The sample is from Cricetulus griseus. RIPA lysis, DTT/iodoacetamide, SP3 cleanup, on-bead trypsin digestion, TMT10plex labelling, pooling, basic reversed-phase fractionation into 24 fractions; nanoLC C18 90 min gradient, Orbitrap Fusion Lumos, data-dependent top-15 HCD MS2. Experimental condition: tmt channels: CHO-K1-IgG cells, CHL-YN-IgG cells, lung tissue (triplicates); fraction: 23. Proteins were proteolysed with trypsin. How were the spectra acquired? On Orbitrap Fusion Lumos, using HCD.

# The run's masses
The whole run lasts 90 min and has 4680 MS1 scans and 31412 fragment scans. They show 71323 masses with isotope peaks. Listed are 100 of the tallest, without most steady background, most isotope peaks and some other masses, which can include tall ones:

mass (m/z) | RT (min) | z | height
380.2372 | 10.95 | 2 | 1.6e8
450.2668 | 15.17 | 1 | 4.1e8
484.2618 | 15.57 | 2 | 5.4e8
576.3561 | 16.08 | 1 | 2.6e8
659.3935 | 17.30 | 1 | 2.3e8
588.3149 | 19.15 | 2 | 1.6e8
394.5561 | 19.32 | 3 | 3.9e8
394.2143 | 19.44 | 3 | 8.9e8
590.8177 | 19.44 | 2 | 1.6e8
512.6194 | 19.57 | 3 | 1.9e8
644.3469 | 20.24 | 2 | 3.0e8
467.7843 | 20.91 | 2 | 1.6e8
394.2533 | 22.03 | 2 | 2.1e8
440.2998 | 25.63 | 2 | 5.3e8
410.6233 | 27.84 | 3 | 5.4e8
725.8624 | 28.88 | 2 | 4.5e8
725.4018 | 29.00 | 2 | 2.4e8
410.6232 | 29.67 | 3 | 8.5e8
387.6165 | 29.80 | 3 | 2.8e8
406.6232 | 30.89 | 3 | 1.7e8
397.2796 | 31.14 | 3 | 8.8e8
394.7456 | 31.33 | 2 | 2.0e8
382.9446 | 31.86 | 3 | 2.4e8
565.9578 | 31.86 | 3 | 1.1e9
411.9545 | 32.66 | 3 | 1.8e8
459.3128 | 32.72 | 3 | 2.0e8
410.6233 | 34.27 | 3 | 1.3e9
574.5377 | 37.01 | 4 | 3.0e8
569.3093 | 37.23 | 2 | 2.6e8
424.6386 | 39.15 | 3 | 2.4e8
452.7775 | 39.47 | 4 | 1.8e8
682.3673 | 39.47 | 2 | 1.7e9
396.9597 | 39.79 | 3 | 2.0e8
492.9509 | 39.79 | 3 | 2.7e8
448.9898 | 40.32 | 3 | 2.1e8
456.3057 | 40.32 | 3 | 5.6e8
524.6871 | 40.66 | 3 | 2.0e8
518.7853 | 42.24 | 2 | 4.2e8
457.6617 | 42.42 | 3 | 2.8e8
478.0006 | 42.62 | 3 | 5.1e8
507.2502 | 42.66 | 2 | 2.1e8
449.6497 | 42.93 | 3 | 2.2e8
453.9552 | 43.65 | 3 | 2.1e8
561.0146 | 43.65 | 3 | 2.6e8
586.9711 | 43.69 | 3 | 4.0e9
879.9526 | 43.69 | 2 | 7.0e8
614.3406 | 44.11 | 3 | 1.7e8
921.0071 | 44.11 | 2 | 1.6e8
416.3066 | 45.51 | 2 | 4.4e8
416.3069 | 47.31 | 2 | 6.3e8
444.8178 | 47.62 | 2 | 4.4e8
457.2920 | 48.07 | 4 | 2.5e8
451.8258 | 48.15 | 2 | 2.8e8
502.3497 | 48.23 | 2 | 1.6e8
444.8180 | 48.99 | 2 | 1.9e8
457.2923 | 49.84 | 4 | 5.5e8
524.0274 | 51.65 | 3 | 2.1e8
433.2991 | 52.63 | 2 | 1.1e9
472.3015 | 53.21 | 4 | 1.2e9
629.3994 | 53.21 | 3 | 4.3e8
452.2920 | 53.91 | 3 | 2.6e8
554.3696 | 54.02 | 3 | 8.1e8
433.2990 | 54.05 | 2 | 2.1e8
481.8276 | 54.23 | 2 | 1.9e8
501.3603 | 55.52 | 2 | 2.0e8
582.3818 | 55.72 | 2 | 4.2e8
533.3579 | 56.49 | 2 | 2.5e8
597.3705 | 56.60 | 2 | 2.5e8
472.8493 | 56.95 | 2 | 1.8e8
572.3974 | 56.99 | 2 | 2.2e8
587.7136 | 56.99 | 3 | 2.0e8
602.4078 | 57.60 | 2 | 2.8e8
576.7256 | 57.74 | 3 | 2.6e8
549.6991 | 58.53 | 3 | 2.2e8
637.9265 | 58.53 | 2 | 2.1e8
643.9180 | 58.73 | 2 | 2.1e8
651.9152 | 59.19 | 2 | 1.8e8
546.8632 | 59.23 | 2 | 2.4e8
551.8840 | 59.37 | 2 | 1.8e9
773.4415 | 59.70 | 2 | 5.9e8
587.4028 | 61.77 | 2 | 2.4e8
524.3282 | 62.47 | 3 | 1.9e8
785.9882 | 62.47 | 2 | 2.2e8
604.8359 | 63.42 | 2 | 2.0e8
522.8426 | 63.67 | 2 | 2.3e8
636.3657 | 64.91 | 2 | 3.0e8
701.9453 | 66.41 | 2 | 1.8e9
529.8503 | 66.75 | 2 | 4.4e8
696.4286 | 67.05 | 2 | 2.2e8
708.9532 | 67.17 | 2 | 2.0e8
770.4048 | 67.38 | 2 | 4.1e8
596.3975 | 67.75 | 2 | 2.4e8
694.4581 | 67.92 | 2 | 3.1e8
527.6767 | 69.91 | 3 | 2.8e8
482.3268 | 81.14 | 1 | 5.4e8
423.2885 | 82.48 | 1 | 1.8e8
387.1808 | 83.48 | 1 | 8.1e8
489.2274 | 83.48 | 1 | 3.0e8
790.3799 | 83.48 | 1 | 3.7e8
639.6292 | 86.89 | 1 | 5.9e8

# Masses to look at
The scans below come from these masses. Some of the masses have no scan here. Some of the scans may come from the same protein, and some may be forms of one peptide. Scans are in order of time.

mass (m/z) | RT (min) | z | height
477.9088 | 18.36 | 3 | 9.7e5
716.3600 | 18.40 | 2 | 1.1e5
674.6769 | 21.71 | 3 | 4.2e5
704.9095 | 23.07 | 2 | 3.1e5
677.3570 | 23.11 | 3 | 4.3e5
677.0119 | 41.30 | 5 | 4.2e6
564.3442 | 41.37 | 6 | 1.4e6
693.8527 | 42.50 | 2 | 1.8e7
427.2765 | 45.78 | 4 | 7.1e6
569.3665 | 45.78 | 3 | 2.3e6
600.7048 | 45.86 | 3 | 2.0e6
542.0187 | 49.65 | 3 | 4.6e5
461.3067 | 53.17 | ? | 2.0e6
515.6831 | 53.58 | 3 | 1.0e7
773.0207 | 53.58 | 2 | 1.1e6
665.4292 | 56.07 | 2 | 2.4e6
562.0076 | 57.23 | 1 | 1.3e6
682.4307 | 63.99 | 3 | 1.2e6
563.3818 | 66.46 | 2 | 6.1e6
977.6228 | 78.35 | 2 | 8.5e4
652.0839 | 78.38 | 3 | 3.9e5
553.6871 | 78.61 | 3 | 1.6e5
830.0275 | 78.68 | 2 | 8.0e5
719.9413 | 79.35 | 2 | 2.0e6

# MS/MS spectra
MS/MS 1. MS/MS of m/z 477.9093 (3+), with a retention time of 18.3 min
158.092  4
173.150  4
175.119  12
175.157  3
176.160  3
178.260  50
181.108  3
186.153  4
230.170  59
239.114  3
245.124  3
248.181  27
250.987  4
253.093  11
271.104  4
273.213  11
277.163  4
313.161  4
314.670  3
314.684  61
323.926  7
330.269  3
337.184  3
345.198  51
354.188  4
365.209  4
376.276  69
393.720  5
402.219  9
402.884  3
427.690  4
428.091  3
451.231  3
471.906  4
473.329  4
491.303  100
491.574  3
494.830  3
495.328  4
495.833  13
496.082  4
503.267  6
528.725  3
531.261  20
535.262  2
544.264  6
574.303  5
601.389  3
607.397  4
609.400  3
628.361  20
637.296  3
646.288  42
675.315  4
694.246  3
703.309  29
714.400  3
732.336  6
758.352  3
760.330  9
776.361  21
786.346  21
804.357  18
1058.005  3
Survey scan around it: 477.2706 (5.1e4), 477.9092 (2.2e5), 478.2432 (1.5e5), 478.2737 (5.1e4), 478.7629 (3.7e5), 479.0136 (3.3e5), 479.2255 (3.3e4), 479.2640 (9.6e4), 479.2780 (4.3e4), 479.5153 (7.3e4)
Suggested sequence: [+229.1629]-N[+0.9840]GEDGTHDK[+229.1629]
Match probability: 0.99
Source protein: Apoptotic chromatin condensation inducer in the nucleus (I79_013410, G3HRE2)
Ions assigned: 376.276: y1, 491.303: y2, 628.361: y3, 314.684: y3^2, 365.209: y4^2, 393.720: y5^2, 451.231: y6^2, 544.264: y8^2, 345.198: b1, 402.219: b2, 531.261: b3, 646.288: b4, 703.309: b5, 804.357: b6, 528.725: b8^2, 535.262: y8-H2O^2, 786.346: b6-H2O, 503.267: a3, 675.315: a5, 776.361: a6, 471.906: precursor-H2O^3, 239.114: internal TH, 253.093: internal HD, 230.170: cleaved tag

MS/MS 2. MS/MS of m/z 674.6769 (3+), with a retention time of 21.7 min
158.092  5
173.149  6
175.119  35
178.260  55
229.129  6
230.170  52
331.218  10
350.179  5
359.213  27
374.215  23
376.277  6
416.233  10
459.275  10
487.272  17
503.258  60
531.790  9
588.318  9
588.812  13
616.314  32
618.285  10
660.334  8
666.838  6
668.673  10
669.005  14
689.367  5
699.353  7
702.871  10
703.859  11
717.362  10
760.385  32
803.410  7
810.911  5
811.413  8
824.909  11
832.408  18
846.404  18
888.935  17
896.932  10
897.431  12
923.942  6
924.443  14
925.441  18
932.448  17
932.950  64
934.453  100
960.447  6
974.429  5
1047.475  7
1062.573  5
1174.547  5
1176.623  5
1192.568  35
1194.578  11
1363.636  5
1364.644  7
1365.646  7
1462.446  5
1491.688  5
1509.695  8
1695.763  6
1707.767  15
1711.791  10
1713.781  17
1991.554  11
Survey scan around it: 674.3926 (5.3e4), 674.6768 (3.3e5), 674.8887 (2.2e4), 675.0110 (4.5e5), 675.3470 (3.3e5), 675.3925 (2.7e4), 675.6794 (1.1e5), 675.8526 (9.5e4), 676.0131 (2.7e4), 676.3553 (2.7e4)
Suggested sequence: [+229.1629]-EGAETENSK[+229.1629]DEQAR
Match probability: 0.99
Source protein: Nucleotide exchange factor SIL1 (Sil1, A0A9J7FE92)
Ions assigned: 175.119: y1, 374.215: y3, 503.258: y4, 618.285: y5, 1062.573: y7, 531.790: y7^2, 1176.623: y8, 588.812: y8^2, 703.859: y10^2, 832.408: y13^2, 359.213: b1, 416.233: b2, 487.272: b3, 616.314: b4, 717.362: b5, 846.404: b6, 960.447: b7, 1047.475: b8, 702.871: b9^2, 760.385: b10^2, 824.909: b11^2, 888.935: b12^2, 158.092: y1-NH3, 229.129: y2-NH3, 699.353: b5-H2O, 331.218: a1, 459.275: a3, 588.318: a4, 689.367: a5, 932.448: a7, 668.673: precursor-H2O^3, 669.005: precursor-NH3^3, 230.170: cleaved tag

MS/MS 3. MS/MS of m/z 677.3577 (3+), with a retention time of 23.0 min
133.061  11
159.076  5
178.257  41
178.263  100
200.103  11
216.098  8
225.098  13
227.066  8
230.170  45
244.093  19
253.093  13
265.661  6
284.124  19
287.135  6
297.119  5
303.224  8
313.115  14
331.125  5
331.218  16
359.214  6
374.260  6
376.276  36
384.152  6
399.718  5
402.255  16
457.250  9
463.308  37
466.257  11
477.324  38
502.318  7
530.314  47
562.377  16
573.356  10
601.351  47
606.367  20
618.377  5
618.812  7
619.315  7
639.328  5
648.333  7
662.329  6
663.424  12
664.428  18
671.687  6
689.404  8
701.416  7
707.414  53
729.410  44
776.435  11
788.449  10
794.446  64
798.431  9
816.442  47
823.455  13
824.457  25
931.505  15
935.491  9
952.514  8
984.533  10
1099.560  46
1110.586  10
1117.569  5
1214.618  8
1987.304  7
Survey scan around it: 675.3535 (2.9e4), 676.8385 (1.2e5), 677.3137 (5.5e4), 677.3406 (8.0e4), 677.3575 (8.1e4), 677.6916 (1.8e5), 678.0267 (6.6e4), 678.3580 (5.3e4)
Suggested sequence: [+229.1629]-TAQAQSPADHSTETK[+229.1629]
Match probability: 0.99
Source protein: Serine/threonine-protein kinase OSR1 (Oxsr1, A0A8C2QJ34)
Ions assigned: 376.276: y1, 477.324: y2, 606.367: y3, 707.414: y4, 794.446: y5, 931.505: y6, 466.257: y6^2, 1117.569: y8, 1214.618: y9, 331.218: b1, 402.255: b2, 530.314: b3, 601.351: b4, 729.410: b5, 816.442: b6, 984.533: b8, 1099.560: b9, 618.812: b10^2, 662.329: b11^2, 689.404: y4-H2O, 776.435: y5-H2O, 457.250: y6-H2O^2, 798.431: b6-H2O, 303.224: a1, 374.260: a2, 502.318: a3, 573.356: a4, 701.416: a5, 788.449: a6, 671.687: precursor-NH3^3, 200.103: internal AQ, 216.098: internal QS, 225.098: internal HS, 253.093: internal DH, 284.124: internal PAD, 287.135: internal AQS, 230.170: cleaved tag, 619.315: b10^2+i

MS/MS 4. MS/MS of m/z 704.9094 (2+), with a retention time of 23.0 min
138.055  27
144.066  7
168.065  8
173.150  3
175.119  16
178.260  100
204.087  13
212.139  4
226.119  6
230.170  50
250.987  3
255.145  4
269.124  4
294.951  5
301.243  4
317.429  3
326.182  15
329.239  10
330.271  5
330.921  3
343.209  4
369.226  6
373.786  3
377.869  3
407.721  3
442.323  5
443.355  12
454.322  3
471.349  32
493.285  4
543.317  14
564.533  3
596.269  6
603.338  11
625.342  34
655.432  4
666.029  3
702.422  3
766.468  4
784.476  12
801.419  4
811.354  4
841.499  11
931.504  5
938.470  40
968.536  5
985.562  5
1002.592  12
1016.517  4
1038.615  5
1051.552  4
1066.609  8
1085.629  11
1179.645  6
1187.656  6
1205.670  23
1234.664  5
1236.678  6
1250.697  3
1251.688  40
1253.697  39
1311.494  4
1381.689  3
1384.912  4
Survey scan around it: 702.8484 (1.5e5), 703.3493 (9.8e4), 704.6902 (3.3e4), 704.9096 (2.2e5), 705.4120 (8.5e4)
Suggested sequence: K[+229.1629]LPSEGPQPAR
Match probability: 0.80
Close rivals: [+229.1629]-KLPSEGPQPAR [0.15]
These differ only in where the modification sits.
Source protein: Flavin reductase (NADPH) (Blvrb, A0A9J7JXS9)
Ions assigned for the first candidate: 175.119: y1, 343.209: y3, 625.342: y6, 938.470: y9, 1051.552: y10, 471.349: b2, 655.432: b4, 784.476: b5, 841.499: b6, 1066.609: b8, 326.182: y3-NH3, 454.322: b2-NH3, 766.468: b5-H2O, 330.271: a1, 443.355: a2, 1038.615: a8, 596.269: internal PSEGPQ, 230.170: cleaved tag

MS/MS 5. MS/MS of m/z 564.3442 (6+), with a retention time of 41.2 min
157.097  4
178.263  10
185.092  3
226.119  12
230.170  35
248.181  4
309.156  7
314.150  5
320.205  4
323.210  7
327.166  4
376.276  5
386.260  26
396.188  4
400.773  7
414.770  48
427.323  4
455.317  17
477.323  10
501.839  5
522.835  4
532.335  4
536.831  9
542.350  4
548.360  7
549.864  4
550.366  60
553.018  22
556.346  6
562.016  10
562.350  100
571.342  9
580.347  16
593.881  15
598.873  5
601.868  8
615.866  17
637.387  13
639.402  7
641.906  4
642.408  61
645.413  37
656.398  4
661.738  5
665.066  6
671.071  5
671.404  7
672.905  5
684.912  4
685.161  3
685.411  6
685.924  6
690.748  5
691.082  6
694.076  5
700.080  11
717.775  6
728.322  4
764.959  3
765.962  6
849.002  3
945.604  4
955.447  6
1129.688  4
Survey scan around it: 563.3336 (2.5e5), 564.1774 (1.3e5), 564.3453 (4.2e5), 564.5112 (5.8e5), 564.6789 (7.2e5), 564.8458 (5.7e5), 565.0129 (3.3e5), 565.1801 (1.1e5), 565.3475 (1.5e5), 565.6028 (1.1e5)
Suggested sequence: [+229.1629]-SGPK[+229.1629]PFSAPK[+229.1629]PQTSPSPK[+229.1629]PATK[+229.1629]
Match probability: 0.99
Source protein: Adenylyl cyclase-associated protein (Cap1, G3HN88)
Ions assigned: 376.276: y1, 477.323: y2, 548.360: y3, 645.413: y4, 323.210: y4^2, 501.839: y5^2, 550.366: y6^2, 593.881: y7^2, 642.408: y8^2, 685.924: y9^2, 849.002: y12^2, 717.775: y14^3, 414.770: b4^2, 536.831: b6^2, 580.347: b7^2, 615.866: b8^2, 562.350: b10^3, 637.387: b12^3, 671.071: b13^3, 700.080: b14^3, 571.342: b7-H2O^2, 157.097: internal SP-CO, 185.092: internal SP, 226.119: internal PQ, 309.156: internal PQT-H2O, 327.166: internal PQT, 427.323: internal PK[+229.1629]-CO, 455.317: internal PK[+229.1629], 542.350: internal SPK[+229.1629], 639.402: internal PSPK[+229.1629], 230.170: cleaved tag, 671.404: b13^3+i

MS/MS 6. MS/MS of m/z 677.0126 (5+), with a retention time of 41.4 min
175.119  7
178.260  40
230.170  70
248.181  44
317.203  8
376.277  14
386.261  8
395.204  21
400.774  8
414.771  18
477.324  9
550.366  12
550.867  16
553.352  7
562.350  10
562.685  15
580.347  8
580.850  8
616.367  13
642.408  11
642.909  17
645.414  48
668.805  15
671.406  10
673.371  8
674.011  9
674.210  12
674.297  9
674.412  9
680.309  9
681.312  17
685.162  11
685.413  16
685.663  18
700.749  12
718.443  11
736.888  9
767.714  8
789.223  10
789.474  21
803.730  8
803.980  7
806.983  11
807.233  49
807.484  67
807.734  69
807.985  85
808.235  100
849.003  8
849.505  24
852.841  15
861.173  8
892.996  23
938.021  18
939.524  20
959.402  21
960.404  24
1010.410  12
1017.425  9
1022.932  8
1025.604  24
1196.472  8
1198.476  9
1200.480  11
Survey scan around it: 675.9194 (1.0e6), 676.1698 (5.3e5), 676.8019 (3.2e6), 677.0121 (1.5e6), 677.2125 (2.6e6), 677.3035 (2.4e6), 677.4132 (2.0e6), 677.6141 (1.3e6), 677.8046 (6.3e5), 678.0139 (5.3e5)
Same neutral mass as scan 5, at another charge and at about the same time. The peaks in common include scan 5's b7^2, b10^3, y1, y2, y4, y6^2, y8^2 and y12^2.
Suggested sequence: [+229.1629]-SGPK[+229.1629]PFSAPK[+229.1629]PQTSPSPK[+229.1629]PATK[+229.1629]
Match probability: 0.90
Source protein: Adenylyl cyclase-associated protein (Cap1, G3HN88)
Ions assigned: 376.277: y1, 477.324: y2, 645.414: y4, 550.366: y6^2, 642.408: y8^2, 849.003: y12^2, 317.203: b1, 414.771: b4^2, 580.347: b7^2, 562.350: b10^3, 230.170: cleaved tag, 550.867: y6^2+i, 562.685: b10^3+i, 580.850: b7^2+i, 642.909: y8^2+i

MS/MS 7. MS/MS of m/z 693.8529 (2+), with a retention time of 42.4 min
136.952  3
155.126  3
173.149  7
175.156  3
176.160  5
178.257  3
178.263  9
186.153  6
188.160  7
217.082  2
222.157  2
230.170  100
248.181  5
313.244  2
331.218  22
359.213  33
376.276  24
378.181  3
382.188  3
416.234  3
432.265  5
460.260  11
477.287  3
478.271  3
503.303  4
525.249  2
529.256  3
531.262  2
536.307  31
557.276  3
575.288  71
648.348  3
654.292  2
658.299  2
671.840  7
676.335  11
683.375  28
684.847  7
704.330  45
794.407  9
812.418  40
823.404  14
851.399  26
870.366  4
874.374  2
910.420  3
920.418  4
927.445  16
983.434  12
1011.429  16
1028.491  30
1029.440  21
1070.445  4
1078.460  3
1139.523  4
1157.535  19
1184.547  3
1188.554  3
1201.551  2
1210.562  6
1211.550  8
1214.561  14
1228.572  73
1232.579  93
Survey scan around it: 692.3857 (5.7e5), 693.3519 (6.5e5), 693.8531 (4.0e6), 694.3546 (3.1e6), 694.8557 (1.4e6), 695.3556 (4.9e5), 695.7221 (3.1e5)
Suggested sequence: [+229.1629]-ETDEFC[+57.0215]K[+229.1629]
Match probability: 0.99
Source protein: Sorbitol dehydrogenase (Sord, G3H0S4)
Ions assigned: 376.276: y1, 536.307: y2, 683.375: y3, 812.418: y4, 927.445: y5, 1028.491: y6, 359.213: b1, 460.260: b2, 575.288: b3, 704.330: b4, 851.399: b5, 1011.429: b6, 794.407: y4-H2O, 910.420: y5-NH3, 557.276: b3-H2O, 331.218: a1, 432.265: a2, 676.335: a4, 823.404: a5, 983.434: a6, 684.847: precursor-H2O^2, 217.082: internal TD, 230.170: cleaved tag

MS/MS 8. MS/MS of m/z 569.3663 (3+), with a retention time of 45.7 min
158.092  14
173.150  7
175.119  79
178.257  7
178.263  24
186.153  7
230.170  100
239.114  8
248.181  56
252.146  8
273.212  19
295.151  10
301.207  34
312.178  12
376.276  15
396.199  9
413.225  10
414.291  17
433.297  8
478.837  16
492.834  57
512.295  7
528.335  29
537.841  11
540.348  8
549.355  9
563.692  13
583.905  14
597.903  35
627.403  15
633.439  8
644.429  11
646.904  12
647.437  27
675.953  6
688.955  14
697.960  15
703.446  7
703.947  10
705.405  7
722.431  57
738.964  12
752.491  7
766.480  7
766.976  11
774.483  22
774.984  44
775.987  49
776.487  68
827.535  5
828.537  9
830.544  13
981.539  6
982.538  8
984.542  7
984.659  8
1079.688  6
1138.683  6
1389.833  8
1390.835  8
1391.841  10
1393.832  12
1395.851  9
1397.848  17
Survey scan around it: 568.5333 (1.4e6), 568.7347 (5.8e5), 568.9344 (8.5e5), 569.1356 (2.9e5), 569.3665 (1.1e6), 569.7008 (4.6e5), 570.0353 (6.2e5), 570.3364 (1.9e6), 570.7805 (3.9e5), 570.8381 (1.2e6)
Suggested sequence: [+229.1629]-ALNVK[+229.1629]PLVTHR
Match probability: 0.99
Source protein: Sorbitol dehydrogenase (Sord, G3H0S4)
Ions assigned: 175.119: y1, 312.178: y2, 413.225: y3, 512.295: y4, 722.431: y6, 1079.688: y7, 540.348: y7^2, 646.904: y9^2, 703.446: y10^2, 301.207: b1, 414.291: b2, 528.335: b3, 627.403: b4, 984.659: b5, 492.834: b5^2, 597.903: b7^2, 647.437: b8^2, 697.960: b9^2, 158.092: y1-NH3, 295.151: y2-NH3, 396.199: y3-NH3, 705.405: y6-NH3, 688.955: b9-H2O^2, 273.212: a1, 563.692: precursor-NH3^3, 239.114: internal TH, 230.170: cleaved tag, 703.947: y10^2+i

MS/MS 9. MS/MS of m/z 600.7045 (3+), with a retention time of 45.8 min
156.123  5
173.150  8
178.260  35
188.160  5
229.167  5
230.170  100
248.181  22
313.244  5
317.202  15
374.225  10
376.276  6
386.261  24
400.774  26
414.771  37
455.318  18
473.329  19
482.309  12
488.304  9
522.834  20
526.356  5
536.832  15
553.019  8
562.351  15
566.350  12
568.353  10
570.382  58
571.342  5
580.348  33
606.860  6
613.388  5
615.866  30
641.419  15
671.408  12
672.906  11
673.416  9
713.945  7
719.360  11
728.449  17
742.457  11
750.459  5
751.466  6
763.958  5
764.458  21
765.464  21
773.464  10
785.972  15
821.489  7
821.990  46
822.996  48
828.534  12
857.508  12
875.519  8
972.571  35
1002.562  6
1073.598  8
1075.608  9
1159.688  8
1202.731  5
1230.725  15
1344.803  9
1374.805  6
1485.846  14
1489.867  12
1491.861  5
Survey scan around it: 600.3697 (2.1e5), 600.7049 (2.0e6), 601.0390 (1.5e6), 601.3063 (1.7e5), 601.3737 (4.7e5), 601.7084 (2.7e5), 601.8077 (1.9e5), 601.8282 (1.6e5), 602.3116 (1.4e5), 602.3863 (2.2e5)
Compared with scan 5, this peptide measures about 1580.93 Da lighter. The peaks in common include that scan's b4^2, b6^2, b7^2 and b8^2.
Suggested sequence: [+229.1629]-SGPK[+229.1629]PFSAPK[+229.1629]P
Match probability: 0.99
Source protein: Adenylyl cyclase-associated protein (Cap1, G3HN88)
Ions assigned: 473.329: y2, 570.382: y3, 641.419: y4, 728.449: y5, 875.519: y6, 972.571: y7, 713.945: y9^2, 742.457: y10^2, 317.202: b1, 374.225: b2, 828.534: b4, 414.771: b4^2, 536.832: b6^2, 1159.688: b7, 580.348: b7^2, 1230.725: b8, 615.866: b8^2, 455.318: y2-H2O, 857.508: y6-H2O, 571.342: b7-H2O^2, 606.860: b8-H2O^2, 1202.731: a8, 526.356: internal APK[+229.1629], 613.388: internal SAPK[+229.1629], 230.170: cleaved tag

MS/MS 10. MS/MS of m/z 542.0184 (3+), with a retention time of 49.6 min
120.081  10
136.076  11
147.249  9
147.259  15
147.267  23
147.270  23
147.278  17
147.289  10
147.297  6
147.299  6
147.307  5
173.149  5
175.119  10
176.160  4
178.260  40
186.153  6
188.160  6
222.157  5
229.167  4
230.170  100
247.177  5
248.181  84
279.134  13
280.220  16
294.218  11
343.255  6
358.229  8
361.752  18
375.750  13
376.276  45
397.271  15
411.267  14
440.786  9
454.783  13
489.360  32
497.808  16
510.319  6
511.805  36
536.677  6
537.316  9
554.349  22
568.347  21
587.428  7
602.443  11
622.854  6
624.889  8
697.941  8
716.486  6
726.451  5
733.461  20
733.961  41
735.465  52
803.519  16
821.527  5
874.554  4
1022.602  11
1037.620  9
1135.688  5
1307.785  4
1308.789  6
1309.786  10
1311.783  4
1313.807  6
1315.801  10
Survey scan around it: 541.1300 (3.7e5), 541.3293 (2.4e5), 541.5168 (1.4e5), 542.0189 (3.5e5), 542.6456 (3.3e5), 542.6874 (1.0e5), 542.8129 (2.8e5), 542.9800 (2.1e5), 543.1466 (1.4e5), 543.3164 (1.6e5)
Suggested sequence: [+229.1629]-K[+229.1629]YASNLLK[+229.1629]
Match probability: 0.99
Source protein: Putative segment polarity protein dishevelledVL-3 (H671_4g11657, A0A061I4S1)
Ions assigned: 376.276: y1, 489.360: y2, 602.443: y3, 716.486: y4, 803.519: y5, 874.554: y6, 1037.620: y7, 587.428: b1, 294.218: b1^2, 375.750: b2^2, 821.527: b3, 411.267: b3^2, 454.783: b4^2, 1022.602: b5, 511.805: b5^2, 1135.688: b6, 568.347: b6^2, 624.889: b7^2, 733.461: b2-NH3, 136.076: imm(Y), 230.170: cleaved tag

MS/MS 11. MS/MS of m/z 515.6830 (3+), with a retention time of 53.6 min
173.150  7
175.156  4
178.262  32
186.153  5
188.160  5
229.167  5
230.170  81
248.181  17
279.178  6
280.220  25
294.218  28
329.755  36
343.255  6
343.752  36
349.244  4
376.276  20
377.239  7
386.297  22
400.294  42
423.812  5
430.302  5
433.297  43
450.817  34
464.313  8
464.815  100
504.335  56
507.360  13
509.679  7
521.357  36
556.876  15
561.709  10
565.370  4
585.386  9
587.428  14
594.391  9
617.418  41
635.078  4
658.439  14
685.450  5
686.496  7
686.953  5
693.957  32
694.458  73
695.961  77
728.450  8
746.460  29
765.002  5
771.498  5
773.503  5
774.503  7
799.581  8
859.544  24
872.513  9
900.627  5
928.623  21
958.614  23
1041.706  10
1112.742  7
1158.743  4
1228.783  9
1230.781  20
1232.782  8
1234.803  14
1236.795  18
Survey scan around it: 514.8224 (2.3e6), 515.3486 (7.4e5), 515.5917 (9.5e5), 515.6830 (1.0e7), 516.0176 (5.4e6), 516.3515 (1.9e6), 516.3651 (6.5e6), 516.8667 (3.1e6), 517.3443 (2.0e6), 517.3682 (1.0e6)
Suggested sequence: [+229.1629]-K[+229.1629]VLELAGK[+229.1629]
Match probability: 0.99
Source protein: Glutamine amidotransferase like class 1 domain containing 3A (Gatd3, A0A8C2MM68)
Ions assigned: 376.276: y1, 433.297: y2, 504.335: y3, 617.418: y4, 746.460: y5, 859.544: y6, 958.614: y7, 587.428: b1, 294.218: b1^2, 686.496: b2, 343.752: b2^2, 799.581: b3, 400.294: b3^2, 928.623: b4, 464.815: b4^2, 1041.706: b5, 521.357: b5^2, 1112.742: b6, 556.876: b6^2, 585.386: b7^2, 728.450: y5-H2O, 900.627: a4, 509.679: precursor-H2O^3, 230.170: cleaved tag

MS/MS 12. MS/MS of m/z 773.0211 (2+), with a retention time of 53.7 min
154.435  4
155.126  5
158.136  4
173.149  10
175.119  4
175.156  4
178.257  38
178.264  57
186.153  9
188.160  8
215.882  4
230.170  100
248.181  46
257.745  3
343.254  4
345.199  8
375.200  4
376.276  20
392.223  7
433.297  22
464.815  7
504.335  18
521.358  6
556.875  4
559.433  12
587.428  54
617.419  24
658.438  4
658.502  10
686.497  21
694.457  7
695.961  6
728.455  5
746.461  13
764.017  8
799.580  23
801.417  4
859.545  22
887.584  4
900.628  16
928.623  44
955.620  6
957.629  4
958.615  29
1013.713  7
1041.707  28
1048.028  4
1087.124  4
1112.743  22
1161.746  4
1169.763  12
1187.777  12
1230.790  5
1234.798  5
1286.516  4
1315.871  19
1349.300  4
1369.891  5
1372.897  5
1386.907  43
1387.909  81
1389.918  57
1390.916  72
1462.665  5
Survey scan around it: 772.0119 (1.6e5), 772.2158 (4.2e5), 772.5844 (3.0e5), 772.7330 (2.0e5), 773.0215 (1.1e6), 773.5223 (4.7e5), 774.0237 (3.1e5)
Same neutral mass as scan 11, at another charge and at about the same time. Recurring here: scan 11's b6^2, y1, y2, y3, y4, y5, y6 and y7.
Suggested sequence: [+229.1629]-K[+229.1629]VLELAGK[+229.1629]
Match probability: 0.99
Source protein: Glutamine amidotransferase like class 1 domain containing 3A (Gatd3, A0A8C2MM68)
Ions assigned: 376.276: y1, 433.297: y2, 504.335: y3, 617.419: y4, 746.461: y5, 859.545: y6, 958.615: y7, 587.428: b1, 686.497: b2, 799.580: b3, 928.623: b4, 464.815: b4^2, 1041.707: b5, 521.358: b5^2, 1112.743: b6, 556.875: b6^2, 1169.763: b7, 728.455: y5-H2O, 559.433: a1, 658.502: a2, 900.628: a4, 1013.713: a5, 764.017: precursor-H2O^2, 230.170: cleaved tag

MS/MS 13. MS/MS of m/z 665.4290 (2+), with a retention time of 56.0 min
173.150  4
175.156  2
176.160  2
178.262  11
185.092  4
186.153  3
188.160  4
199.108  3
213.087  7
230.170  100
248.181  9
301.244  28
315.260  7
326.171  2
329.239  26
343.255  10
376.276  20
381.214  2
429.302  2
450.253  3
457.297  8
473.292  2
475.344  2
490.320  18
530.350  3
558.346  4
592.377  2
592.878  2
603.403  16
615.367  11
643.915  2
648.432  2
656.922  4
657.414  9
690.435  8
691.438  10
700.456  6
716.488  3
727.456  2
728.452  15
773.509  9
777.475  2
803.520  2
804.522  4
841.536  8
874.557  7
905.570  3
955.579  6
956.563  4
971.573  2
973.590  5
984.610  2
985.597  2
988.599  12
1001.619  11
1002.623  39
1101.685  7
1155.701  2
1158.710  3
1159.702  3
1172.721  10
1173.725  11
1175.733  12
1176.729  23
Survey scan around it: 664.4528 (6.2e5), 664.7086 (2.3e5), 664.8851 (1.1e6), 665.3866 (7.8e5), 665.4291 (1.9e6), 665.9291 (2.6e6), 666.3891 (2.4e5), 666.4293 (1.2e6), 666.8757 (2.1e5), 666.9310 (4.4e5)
Suggested sequence: [+229.1629]-VPTISINK[+229.1629]
Match probability: 0.99
Source protein: Adenylyl cyclase-associated protein (Cap1, G3HN88)
Ions assigned: 376.276: y1, 490.320: y2, 603.403: y3, 690.435: y4, 803.520: y5, 1001.619: y7, 329.239: b1, 727.456: b5, 473.292: y2-NH3, 301.244: a1, 656.922: precursor-NH3^2, 230.170: cleaved tag

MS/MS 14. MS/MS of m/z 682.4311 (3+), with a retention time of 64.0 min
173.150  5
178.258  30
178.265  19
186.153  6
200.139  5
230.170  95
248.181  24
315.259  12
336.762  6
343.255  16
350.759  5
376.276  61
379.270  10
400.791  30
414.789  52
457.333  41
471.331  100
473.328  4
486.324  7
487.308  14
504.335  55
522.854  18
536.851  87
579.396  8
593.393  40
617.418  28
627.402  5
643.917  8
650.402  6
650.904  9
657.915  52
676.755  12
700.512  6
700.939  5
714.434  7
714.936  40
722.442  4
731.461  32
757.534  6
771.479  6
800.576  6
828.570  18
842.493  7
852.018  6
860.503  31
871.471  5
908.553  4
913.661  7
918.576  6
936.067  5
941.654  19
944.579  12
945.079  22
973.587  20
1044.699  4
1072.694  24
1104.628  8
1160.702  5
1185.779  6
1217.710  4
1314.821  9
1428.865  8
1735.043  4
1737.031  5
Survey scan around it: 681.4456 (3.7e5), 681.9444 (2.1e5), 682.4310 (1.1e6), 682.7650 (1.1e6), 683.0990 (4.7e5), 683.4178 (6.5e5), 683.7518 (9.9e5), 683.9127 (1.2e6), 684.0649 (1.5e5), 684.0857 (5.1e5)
Suggested sequence: [+229.1629]-LK[+229.1629]GALMLENLQK[+229.1629]
Match probability: 0.99
Source protein: Apoptotic chromatin condensation inducer in the nucleus (I79_013410, G3HRE2)
Ions assigned: 376.276: y1, 504.335: y2, 617.418: y3, 731.461: y4, 860.503: y5, 973.587: y6, 1104.628: y7, 1217.710: y8, 852.018: y11^2, 343.255: b1, 700.512: b2, 350.759: b2^2, 757.534: b3, 379.270: b3^2, 828.570: b4, 414.789: b4^2, 941.654: b5, 471.331: b5^2, 1072.694: b6, 536.851: b6^2, 1185.779: b7, 593.393: b7^2, 1314.821: b8, 657.915: b8^2, 1428.865: b9, 714.936: b9^2, 771.479: b10^2, 486.324: y2-H2O, 487.308: y2-NH3, 714.434: y4-NH3, 842.493: y5-H2O, 315.259: a1, 800.576: a4, 913.661: a5, 1044.699: a6, 676.755: precursor-NH3^3, 230.170: cleaved tag

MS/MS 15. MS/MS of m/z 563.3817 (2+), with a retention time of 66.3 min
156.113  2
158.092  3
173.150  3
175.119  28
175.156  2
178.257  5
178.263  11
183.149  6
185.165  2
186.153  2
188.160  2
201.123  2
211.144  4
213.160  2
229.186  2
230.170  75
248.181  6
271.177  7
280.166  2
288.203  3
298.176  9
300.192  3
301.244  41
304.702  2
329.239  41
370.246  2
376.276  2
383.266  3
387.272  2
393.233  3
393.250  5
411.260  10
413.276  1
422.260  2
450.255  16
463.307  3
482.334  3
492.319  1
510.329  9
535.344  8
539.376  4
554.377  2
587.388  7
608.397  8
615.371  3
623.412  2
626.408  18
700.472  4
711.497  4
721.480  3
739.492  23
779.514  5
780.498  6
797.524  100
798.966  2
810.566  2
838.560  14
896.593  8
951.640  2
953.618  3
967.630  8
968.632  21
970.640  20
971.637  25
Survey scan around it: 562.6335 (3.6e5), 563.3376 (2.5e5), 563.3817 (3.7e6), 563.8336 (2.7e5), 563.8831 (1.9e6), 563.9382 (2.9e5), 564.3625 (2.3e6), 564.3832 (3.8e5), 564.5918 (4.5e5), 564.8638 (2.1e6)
Suggested sequence: [+229.1629]-VPISLVLR
Match probability: 0.99
Source protein: Serine/threonine-protein kinase OSR1 (Oxsr1, A0A8C2QJ34)
Ions assigned: 175.119: y1, 288.203: y2, 387.272: y3, 587.388: y5, 700.472: y6, 797.524: y7, 329.239: b1, 539.376: b3, 626.408: b4, 739.492: b5, 838.560: b6, 951.640: b7, 158.092: y1-NH3, 271.177: y2-NH3, 370.246: y3-NH3, 779.514: y7-H2O, 780.498: y7-NH3, 608.397: b4-H2O, 721.480: b5-H2O, 301.244: a1, 711.497: a5, 810.566: a6, 554.377: precursor-H2O^2, 183.149: internal PI-CO, 185.165: internal LV-CO, 201.123: internal IS, 211.144: internal PI, 213.160: internal LV, 280.166: internal PIS-H2O, 298.176: internal PIS, 300.192: internal SLV, 411.260: internal PISL, 413.276: internal ISLV, 510.329: internal PISLV, 623.412: internal PISLVL, 230.170: cleaved tag

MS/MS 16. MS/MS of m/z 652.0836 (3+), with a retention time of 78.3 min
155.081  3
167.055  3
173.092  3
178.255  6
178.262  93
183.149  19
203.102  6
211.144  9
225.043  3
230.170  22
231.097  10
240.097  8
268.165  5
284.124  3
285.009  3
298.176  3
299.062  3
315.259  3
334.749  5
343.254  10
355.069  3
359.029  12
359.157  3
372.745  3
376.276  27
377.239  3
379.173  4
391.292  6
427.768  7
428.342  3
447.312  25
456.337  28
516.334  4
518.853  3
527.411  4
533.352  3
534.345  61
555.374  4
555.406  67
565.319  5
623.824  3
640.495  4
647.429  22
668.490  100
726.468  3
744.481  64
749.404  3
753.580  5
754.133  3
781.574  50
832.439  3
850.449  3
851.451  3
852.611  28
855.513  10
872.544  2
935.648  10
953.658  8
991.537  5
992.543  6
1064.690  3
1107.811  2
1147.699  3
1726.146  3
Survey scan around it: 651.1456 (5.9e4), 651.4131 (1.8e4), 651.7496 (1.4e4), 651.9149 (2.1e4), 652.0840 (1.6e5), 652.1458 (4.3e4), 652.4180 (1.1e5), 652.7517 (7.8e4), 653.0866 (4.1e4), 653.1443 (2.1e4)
Suggested sequence: [+229.1629]-LLVLLATEQPLSAK[+229.1629]
Match probability: 0.99
Source protein: Nucleotide exchange factor SIL1 (Sil1, A0A9J7FE92)
Ions assigned: 376.276: y1, 447.312: y2, 534.345: y3, 647.429: y4, 744.481: y5, 372.745: y5^2, 872.544: y6, 343.254: b1, 456.337: b2, 555.406: b3, 668.490: b4, 781.574: b5, 852.611: b6, 953.658: b7, 516.334: y3-H2O, 726.468: y5-H2O, 855.513: y6-NH3, 427.768: y6-H2O^2, 935.648: b7-H2O, 1064.690: b8-H2O, 315.259: a1, 428.342: a2, 527.411: a3, 640.495: a4, 753.580: a5, 155.081: internal AT-H2O, 173.092: internal AT, 183.149: internal PL-CO, 203.102: internal TE-CO, 211.144: internal PL, 231.097: internal TE, 298.176: internal PLS, 359.157: internal TEQ, 230.170: cleaved tag
Likely interfering peptide: [+229.1629]-FTSPSTLPLISFMQR [z=3] - 565.319: b3, 749.404: b5, 850.449: b6, 991.537: y8

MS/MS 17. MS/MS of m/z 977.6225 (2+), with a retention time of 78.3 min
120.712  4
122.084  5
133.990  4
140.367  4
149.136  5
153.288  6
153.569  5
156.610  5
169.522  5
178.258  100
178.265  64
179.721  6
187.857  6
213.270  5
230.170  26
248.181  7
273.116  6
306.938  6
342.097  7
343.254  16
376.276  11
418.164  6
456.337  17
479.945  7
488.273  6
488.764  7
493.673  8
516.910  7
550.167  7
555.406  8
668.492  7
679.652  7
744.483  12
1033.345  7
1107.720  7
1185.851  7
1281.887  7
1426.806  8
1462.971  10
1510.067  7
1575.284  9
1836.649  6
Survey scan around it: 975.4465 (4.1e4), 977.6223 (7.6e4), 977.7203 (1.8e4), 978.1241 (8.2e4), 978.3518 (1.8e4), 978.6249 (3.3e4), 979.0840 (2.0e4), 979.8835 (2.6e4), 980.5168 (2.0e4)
Same neutral mass as scan 16, in a different charge state and at about the same time. Shared peaks include that scan's b1, b2, b3, b4, y1 and y5.
Suggested sequence: [+229.1629]-LLVLLATEQPLSAK[+229.1629]
Match probability: 0.90
Source protein: Nucleotide exchange factor SIL1 (Sil1, A0A9J7FE92)
Ions assigned: 376.276: y1, 744.483: y5, 343.254: b1, 456.337: b2, 555.406: b3, 668.492: b4, 230.170: cleaved tag

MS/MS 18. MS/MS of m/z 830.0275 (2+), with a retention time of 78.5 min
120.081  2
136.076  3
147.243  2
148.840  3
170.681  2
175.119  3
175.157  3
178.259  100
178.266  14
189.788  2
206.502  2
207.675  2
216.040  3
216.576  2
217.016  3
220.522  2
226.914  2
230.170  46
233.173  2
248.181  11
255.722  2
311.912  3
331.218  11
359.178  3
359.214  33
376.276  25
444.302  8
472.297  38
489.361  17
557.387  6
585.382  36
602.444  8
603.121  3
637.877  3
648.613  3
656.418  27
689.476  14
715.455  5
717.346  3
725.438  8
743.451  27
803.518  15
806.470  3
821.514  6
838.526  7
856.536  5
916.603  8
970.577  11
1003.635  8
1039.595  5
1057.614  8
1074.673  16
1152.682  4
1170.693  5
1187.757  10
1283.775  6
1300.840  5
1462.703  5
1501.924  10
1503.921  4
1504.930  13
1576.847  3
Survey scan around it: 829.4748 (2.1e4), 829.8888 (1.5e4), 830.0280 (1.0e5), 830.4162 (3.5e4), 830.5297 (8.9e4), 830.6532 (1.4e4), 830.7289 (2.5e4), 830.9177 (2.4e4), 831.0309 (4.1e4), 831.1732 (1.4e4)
Suggested sequence: [+229.1629]-ELLASINSLLK[+229.1629]
Match probability: 0.99
Source protein: Nucleotide exchange factor SIL1 (Sil1, A0A9J7FE92)
Ions assigned: 376.276: y1, 489.361: y2, 602.444: y3, 689.476: y4, 803.518: y5, 916.603: y6, 1003.635: y7, 1074.673: y8, 1187.757: y9, 1300.840: y10, 359.214: b1, 472.297: b2, 585.382: b3, 656.418: b4, 743.451: b5, 856.536: b6, 970.577: b7, 1057.614: b8, 1170.693: b9, 1283.775: b10, 725.438: b5-H2O, 838.526: b6-H2O, 1039.595: b8-H2O, 1152.682: b9-H2O, 331.218: a1, 444.302: a2, 557.387: a3, 715.455: a5, 821.514: precursor-NH3^2, 230.170: cleaved tag

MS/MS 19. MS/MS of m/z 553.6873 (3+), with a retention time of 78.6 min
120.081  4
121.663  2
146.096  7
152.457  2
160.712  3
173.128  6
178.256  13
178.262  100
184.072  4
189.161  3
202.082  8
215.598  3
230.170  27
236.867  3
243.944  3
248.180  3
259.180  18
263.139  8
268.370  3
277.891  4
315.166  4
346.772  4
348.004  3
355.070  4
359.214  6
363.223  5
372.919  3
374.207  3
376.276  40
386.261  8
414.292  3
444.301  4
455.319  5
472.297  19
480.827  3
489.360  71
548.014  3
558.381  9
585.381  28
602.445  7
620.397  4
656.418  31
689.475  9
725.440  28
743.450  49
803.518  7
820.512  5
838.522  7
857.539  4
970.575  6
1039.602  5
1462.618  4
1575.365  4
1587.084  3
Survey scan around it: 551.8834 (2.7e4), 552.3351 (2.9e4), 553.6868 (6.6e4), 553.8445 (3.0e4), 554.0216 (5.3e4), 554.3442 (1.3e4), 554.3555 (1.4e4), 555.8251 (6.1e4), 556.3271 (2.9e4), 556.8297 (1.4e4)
The same neutral mass as scan 18, in a different charge state and at about the same time. Recurring here: scan 18's b4, b5, b7, y1, y2, y3, y4 and y5.
Suggested sequence: [+229.1629]-ELLASINSLLK[+229.1629]
Match probability: 0.99
Source protein: Nucleotide exchange factor SIL1 (Sil1, A0A9J7FE92)
Ions assigned: 376.276: y1, 489.360: y2, 602.445: y3, 689.475: y4, 803.518: y5, 359.214: b1, 472.297: b2, 585.381: b3, 656.418: b4, 743.450: b5, 970.575: b7, 725.440: b5-H2O, 838.522: b6-H2O, 1039.602: b8-H2O, 444.301: a2, 548.014: precursor-NH3^3, 184.072: internal NS-H2O, 202.082: internal NS, 315.166: internal SIN, 230.170: cleaved tag

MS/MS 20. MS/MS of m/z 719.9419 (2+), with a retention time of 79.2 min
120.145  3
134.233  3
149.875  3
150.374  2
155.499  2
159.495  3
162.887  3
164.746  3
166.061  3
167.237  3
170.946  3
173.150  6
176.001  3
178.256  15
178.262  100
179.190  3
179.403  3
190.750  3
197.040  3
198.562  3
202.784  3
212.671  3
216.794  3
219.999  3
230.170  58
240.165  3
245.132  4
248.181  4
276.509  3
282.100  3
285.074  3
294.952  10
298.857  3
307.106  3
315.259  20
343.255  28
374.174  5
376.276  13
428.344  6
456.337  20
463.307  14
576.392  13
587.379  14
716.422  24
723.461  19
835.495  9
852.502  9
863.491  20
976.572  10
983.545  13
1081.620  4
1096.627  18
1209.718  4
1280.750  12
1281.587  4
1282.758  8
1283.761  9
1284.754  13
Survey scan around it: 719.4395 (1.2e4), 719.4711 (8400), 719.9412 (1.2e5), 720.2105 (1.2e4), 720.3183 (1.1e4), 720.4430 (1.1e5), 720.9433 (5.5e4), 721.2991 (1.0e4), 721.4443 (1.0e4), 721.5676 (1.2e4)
Suggested sequence: [+229.1629]-IIMEFLSK[+229.1629]
Match probability: 0.99
Source protein: DNA mismatch repair protein (Msh2, A0A8C2QPM9)
Ions assigned: 376.276: y1, 463.307: y2, 576.392: y3, 723.461: y4, 852.502: y5, 983.545: y6, 1096.627: y7, 343.255: b1, 456.337: b2, 587.379: b3, 716.422: b4, 863.491: b5, 976.572: b6, 315.259: a1, 428.344: a2, 835.495: a5, 245.132: internal IM, 374.174: internal IME, 230.170: cleaved tag

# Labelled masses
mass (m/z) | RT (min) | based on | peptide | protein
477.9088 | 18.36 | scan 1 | [+229.1629]-N[+0.9840]GEDGTHDK[+229.1629] | Apoptotic chromatin condensation inducer in the nucleus (G3HRE2)
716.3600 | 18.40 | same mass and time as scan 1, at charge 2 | [+229.1629]-N[+0.9840]GEDGTHDK[+229.1629] | Apoptotic chromatin condensation inducer in the nucleus (G3HRE2)
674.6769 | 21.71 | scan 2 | [+229.1629]-EGAETENSK[+229.1629]DEQAR | Sil1
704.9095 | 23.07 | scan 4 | K[+229.1629]LPSEGPQPAR (site uncertain) | Blvrb
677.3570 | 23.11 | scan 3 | [+229.1629]-TAQAQSPADHSTETK[+229.1629] | Oxsr1
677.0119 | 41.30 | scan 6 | [+229.1629]-SGPK[+229.1629]PFSAPK[+229.1629]PQTSPSPK[+229.1629]PATK[+229.1629] | Cap1
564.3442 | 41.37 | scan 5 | [+229.1629]-SGPK[+229.1629]PFSAPK[+229.1629]PQTSPSPK[+229.1629]PATK[+229.1629] | Cap1
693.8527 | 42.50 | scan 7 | [+229.1629]-ETDEFC[+57.0215]K[+229.1629] | Sord
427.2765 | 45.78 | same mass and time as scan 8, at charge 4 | [+229.1629]-ALNVK[+229.1629]PLVTHR | Sord
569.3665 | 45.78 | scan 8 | [+229.1629]-ALNVK[+229.1629]PLVTHR | Sord
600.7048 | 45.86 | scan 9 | [+229.1629]-SGPK[+229.1629]PFSAPK[+229.1629]P | Cap1
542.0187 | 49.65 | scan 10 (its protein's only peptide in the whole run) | [+229.1629]-K[+229.1629]YASNLLK[+229.1629] | Putative segment polarity protein dishevelledVL-3 (A0A061I4S1) (rests on one peptide)
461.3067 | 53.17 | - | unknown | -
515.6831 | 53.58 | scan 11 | [+229.1629]-K[+229.1629]VLELAGK[+229.1629] | Gatd3
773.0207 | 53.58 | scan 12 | [+229.1629]-K[+229.1629]VLELAGK[+229.1629] | Gatd3
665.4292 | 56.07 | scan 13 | [+229.1629]-VPTISINK[+229.1629] | Cap1
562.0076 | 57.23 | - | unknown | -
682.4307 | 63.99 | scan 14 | [+229.1629]-LK[+229.1629]GALMLENLQK[+229.1629] | Apoptotic chromatin condensation inducer in the nucleus (G3HRE2)
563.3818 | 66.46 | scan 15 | [+229.1629]-VPISLVLR | Oxsr1
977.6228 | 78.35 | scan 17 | [+229.1629]-LLVLLATEQPLSAK[+229.1629] | Sil1
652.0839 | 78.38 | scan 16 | [+229.1629]-LLVLLATEQPLSAK[+229.1629] | Sil1
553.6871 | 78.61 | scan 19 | [+229.1629]-ELLASINSLLK[+229.1629] | Sil1
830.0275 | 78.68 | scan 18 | [+229.1629]-ELLASINSLLK[+229.1629] | Sil1
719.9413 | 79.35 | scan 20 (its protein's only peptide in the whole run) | [+229.1629]-IIMEFLSK[+229.1629] | Msh2 (rests on one peptide)

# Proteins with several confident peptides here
- Scans 1 and 14: 2 peptides of Apoptotic chromatin condensation inducer in the nucleus (I79_013410, G3HRE2). These scans cover residues 58-69 and 823-831 of its 1230 residues.
- Scans 2, 16, 17, 18 and 19: 3 peptides of Nucleotide exchange factor SIL1 (Sil1, A0A9J7FE92). These scans cover residues 194-207, 327-340 and 502-512 of its 515 residues.
- Scans 3 and 15: 2 peptides of Serine/threonine-protein kinase OSR1 (Oxsr1, A0A8C2QJ34). These scans cover residues 417-439 of its 527 residues.
- Scans 5, 6, 9 and 13: 3 peptides of Adenylyl cyclase-associated protein (Cap1, G3HN88). These scans cover residues 294-315 and 404-411 of its 474 residues.
- Scans 7 and 8: 2 peptides of Sorbitol dehydrogenase (Sord, G3H0S4). These scans cover residues 101-107 and 315-325 of its 357 residues.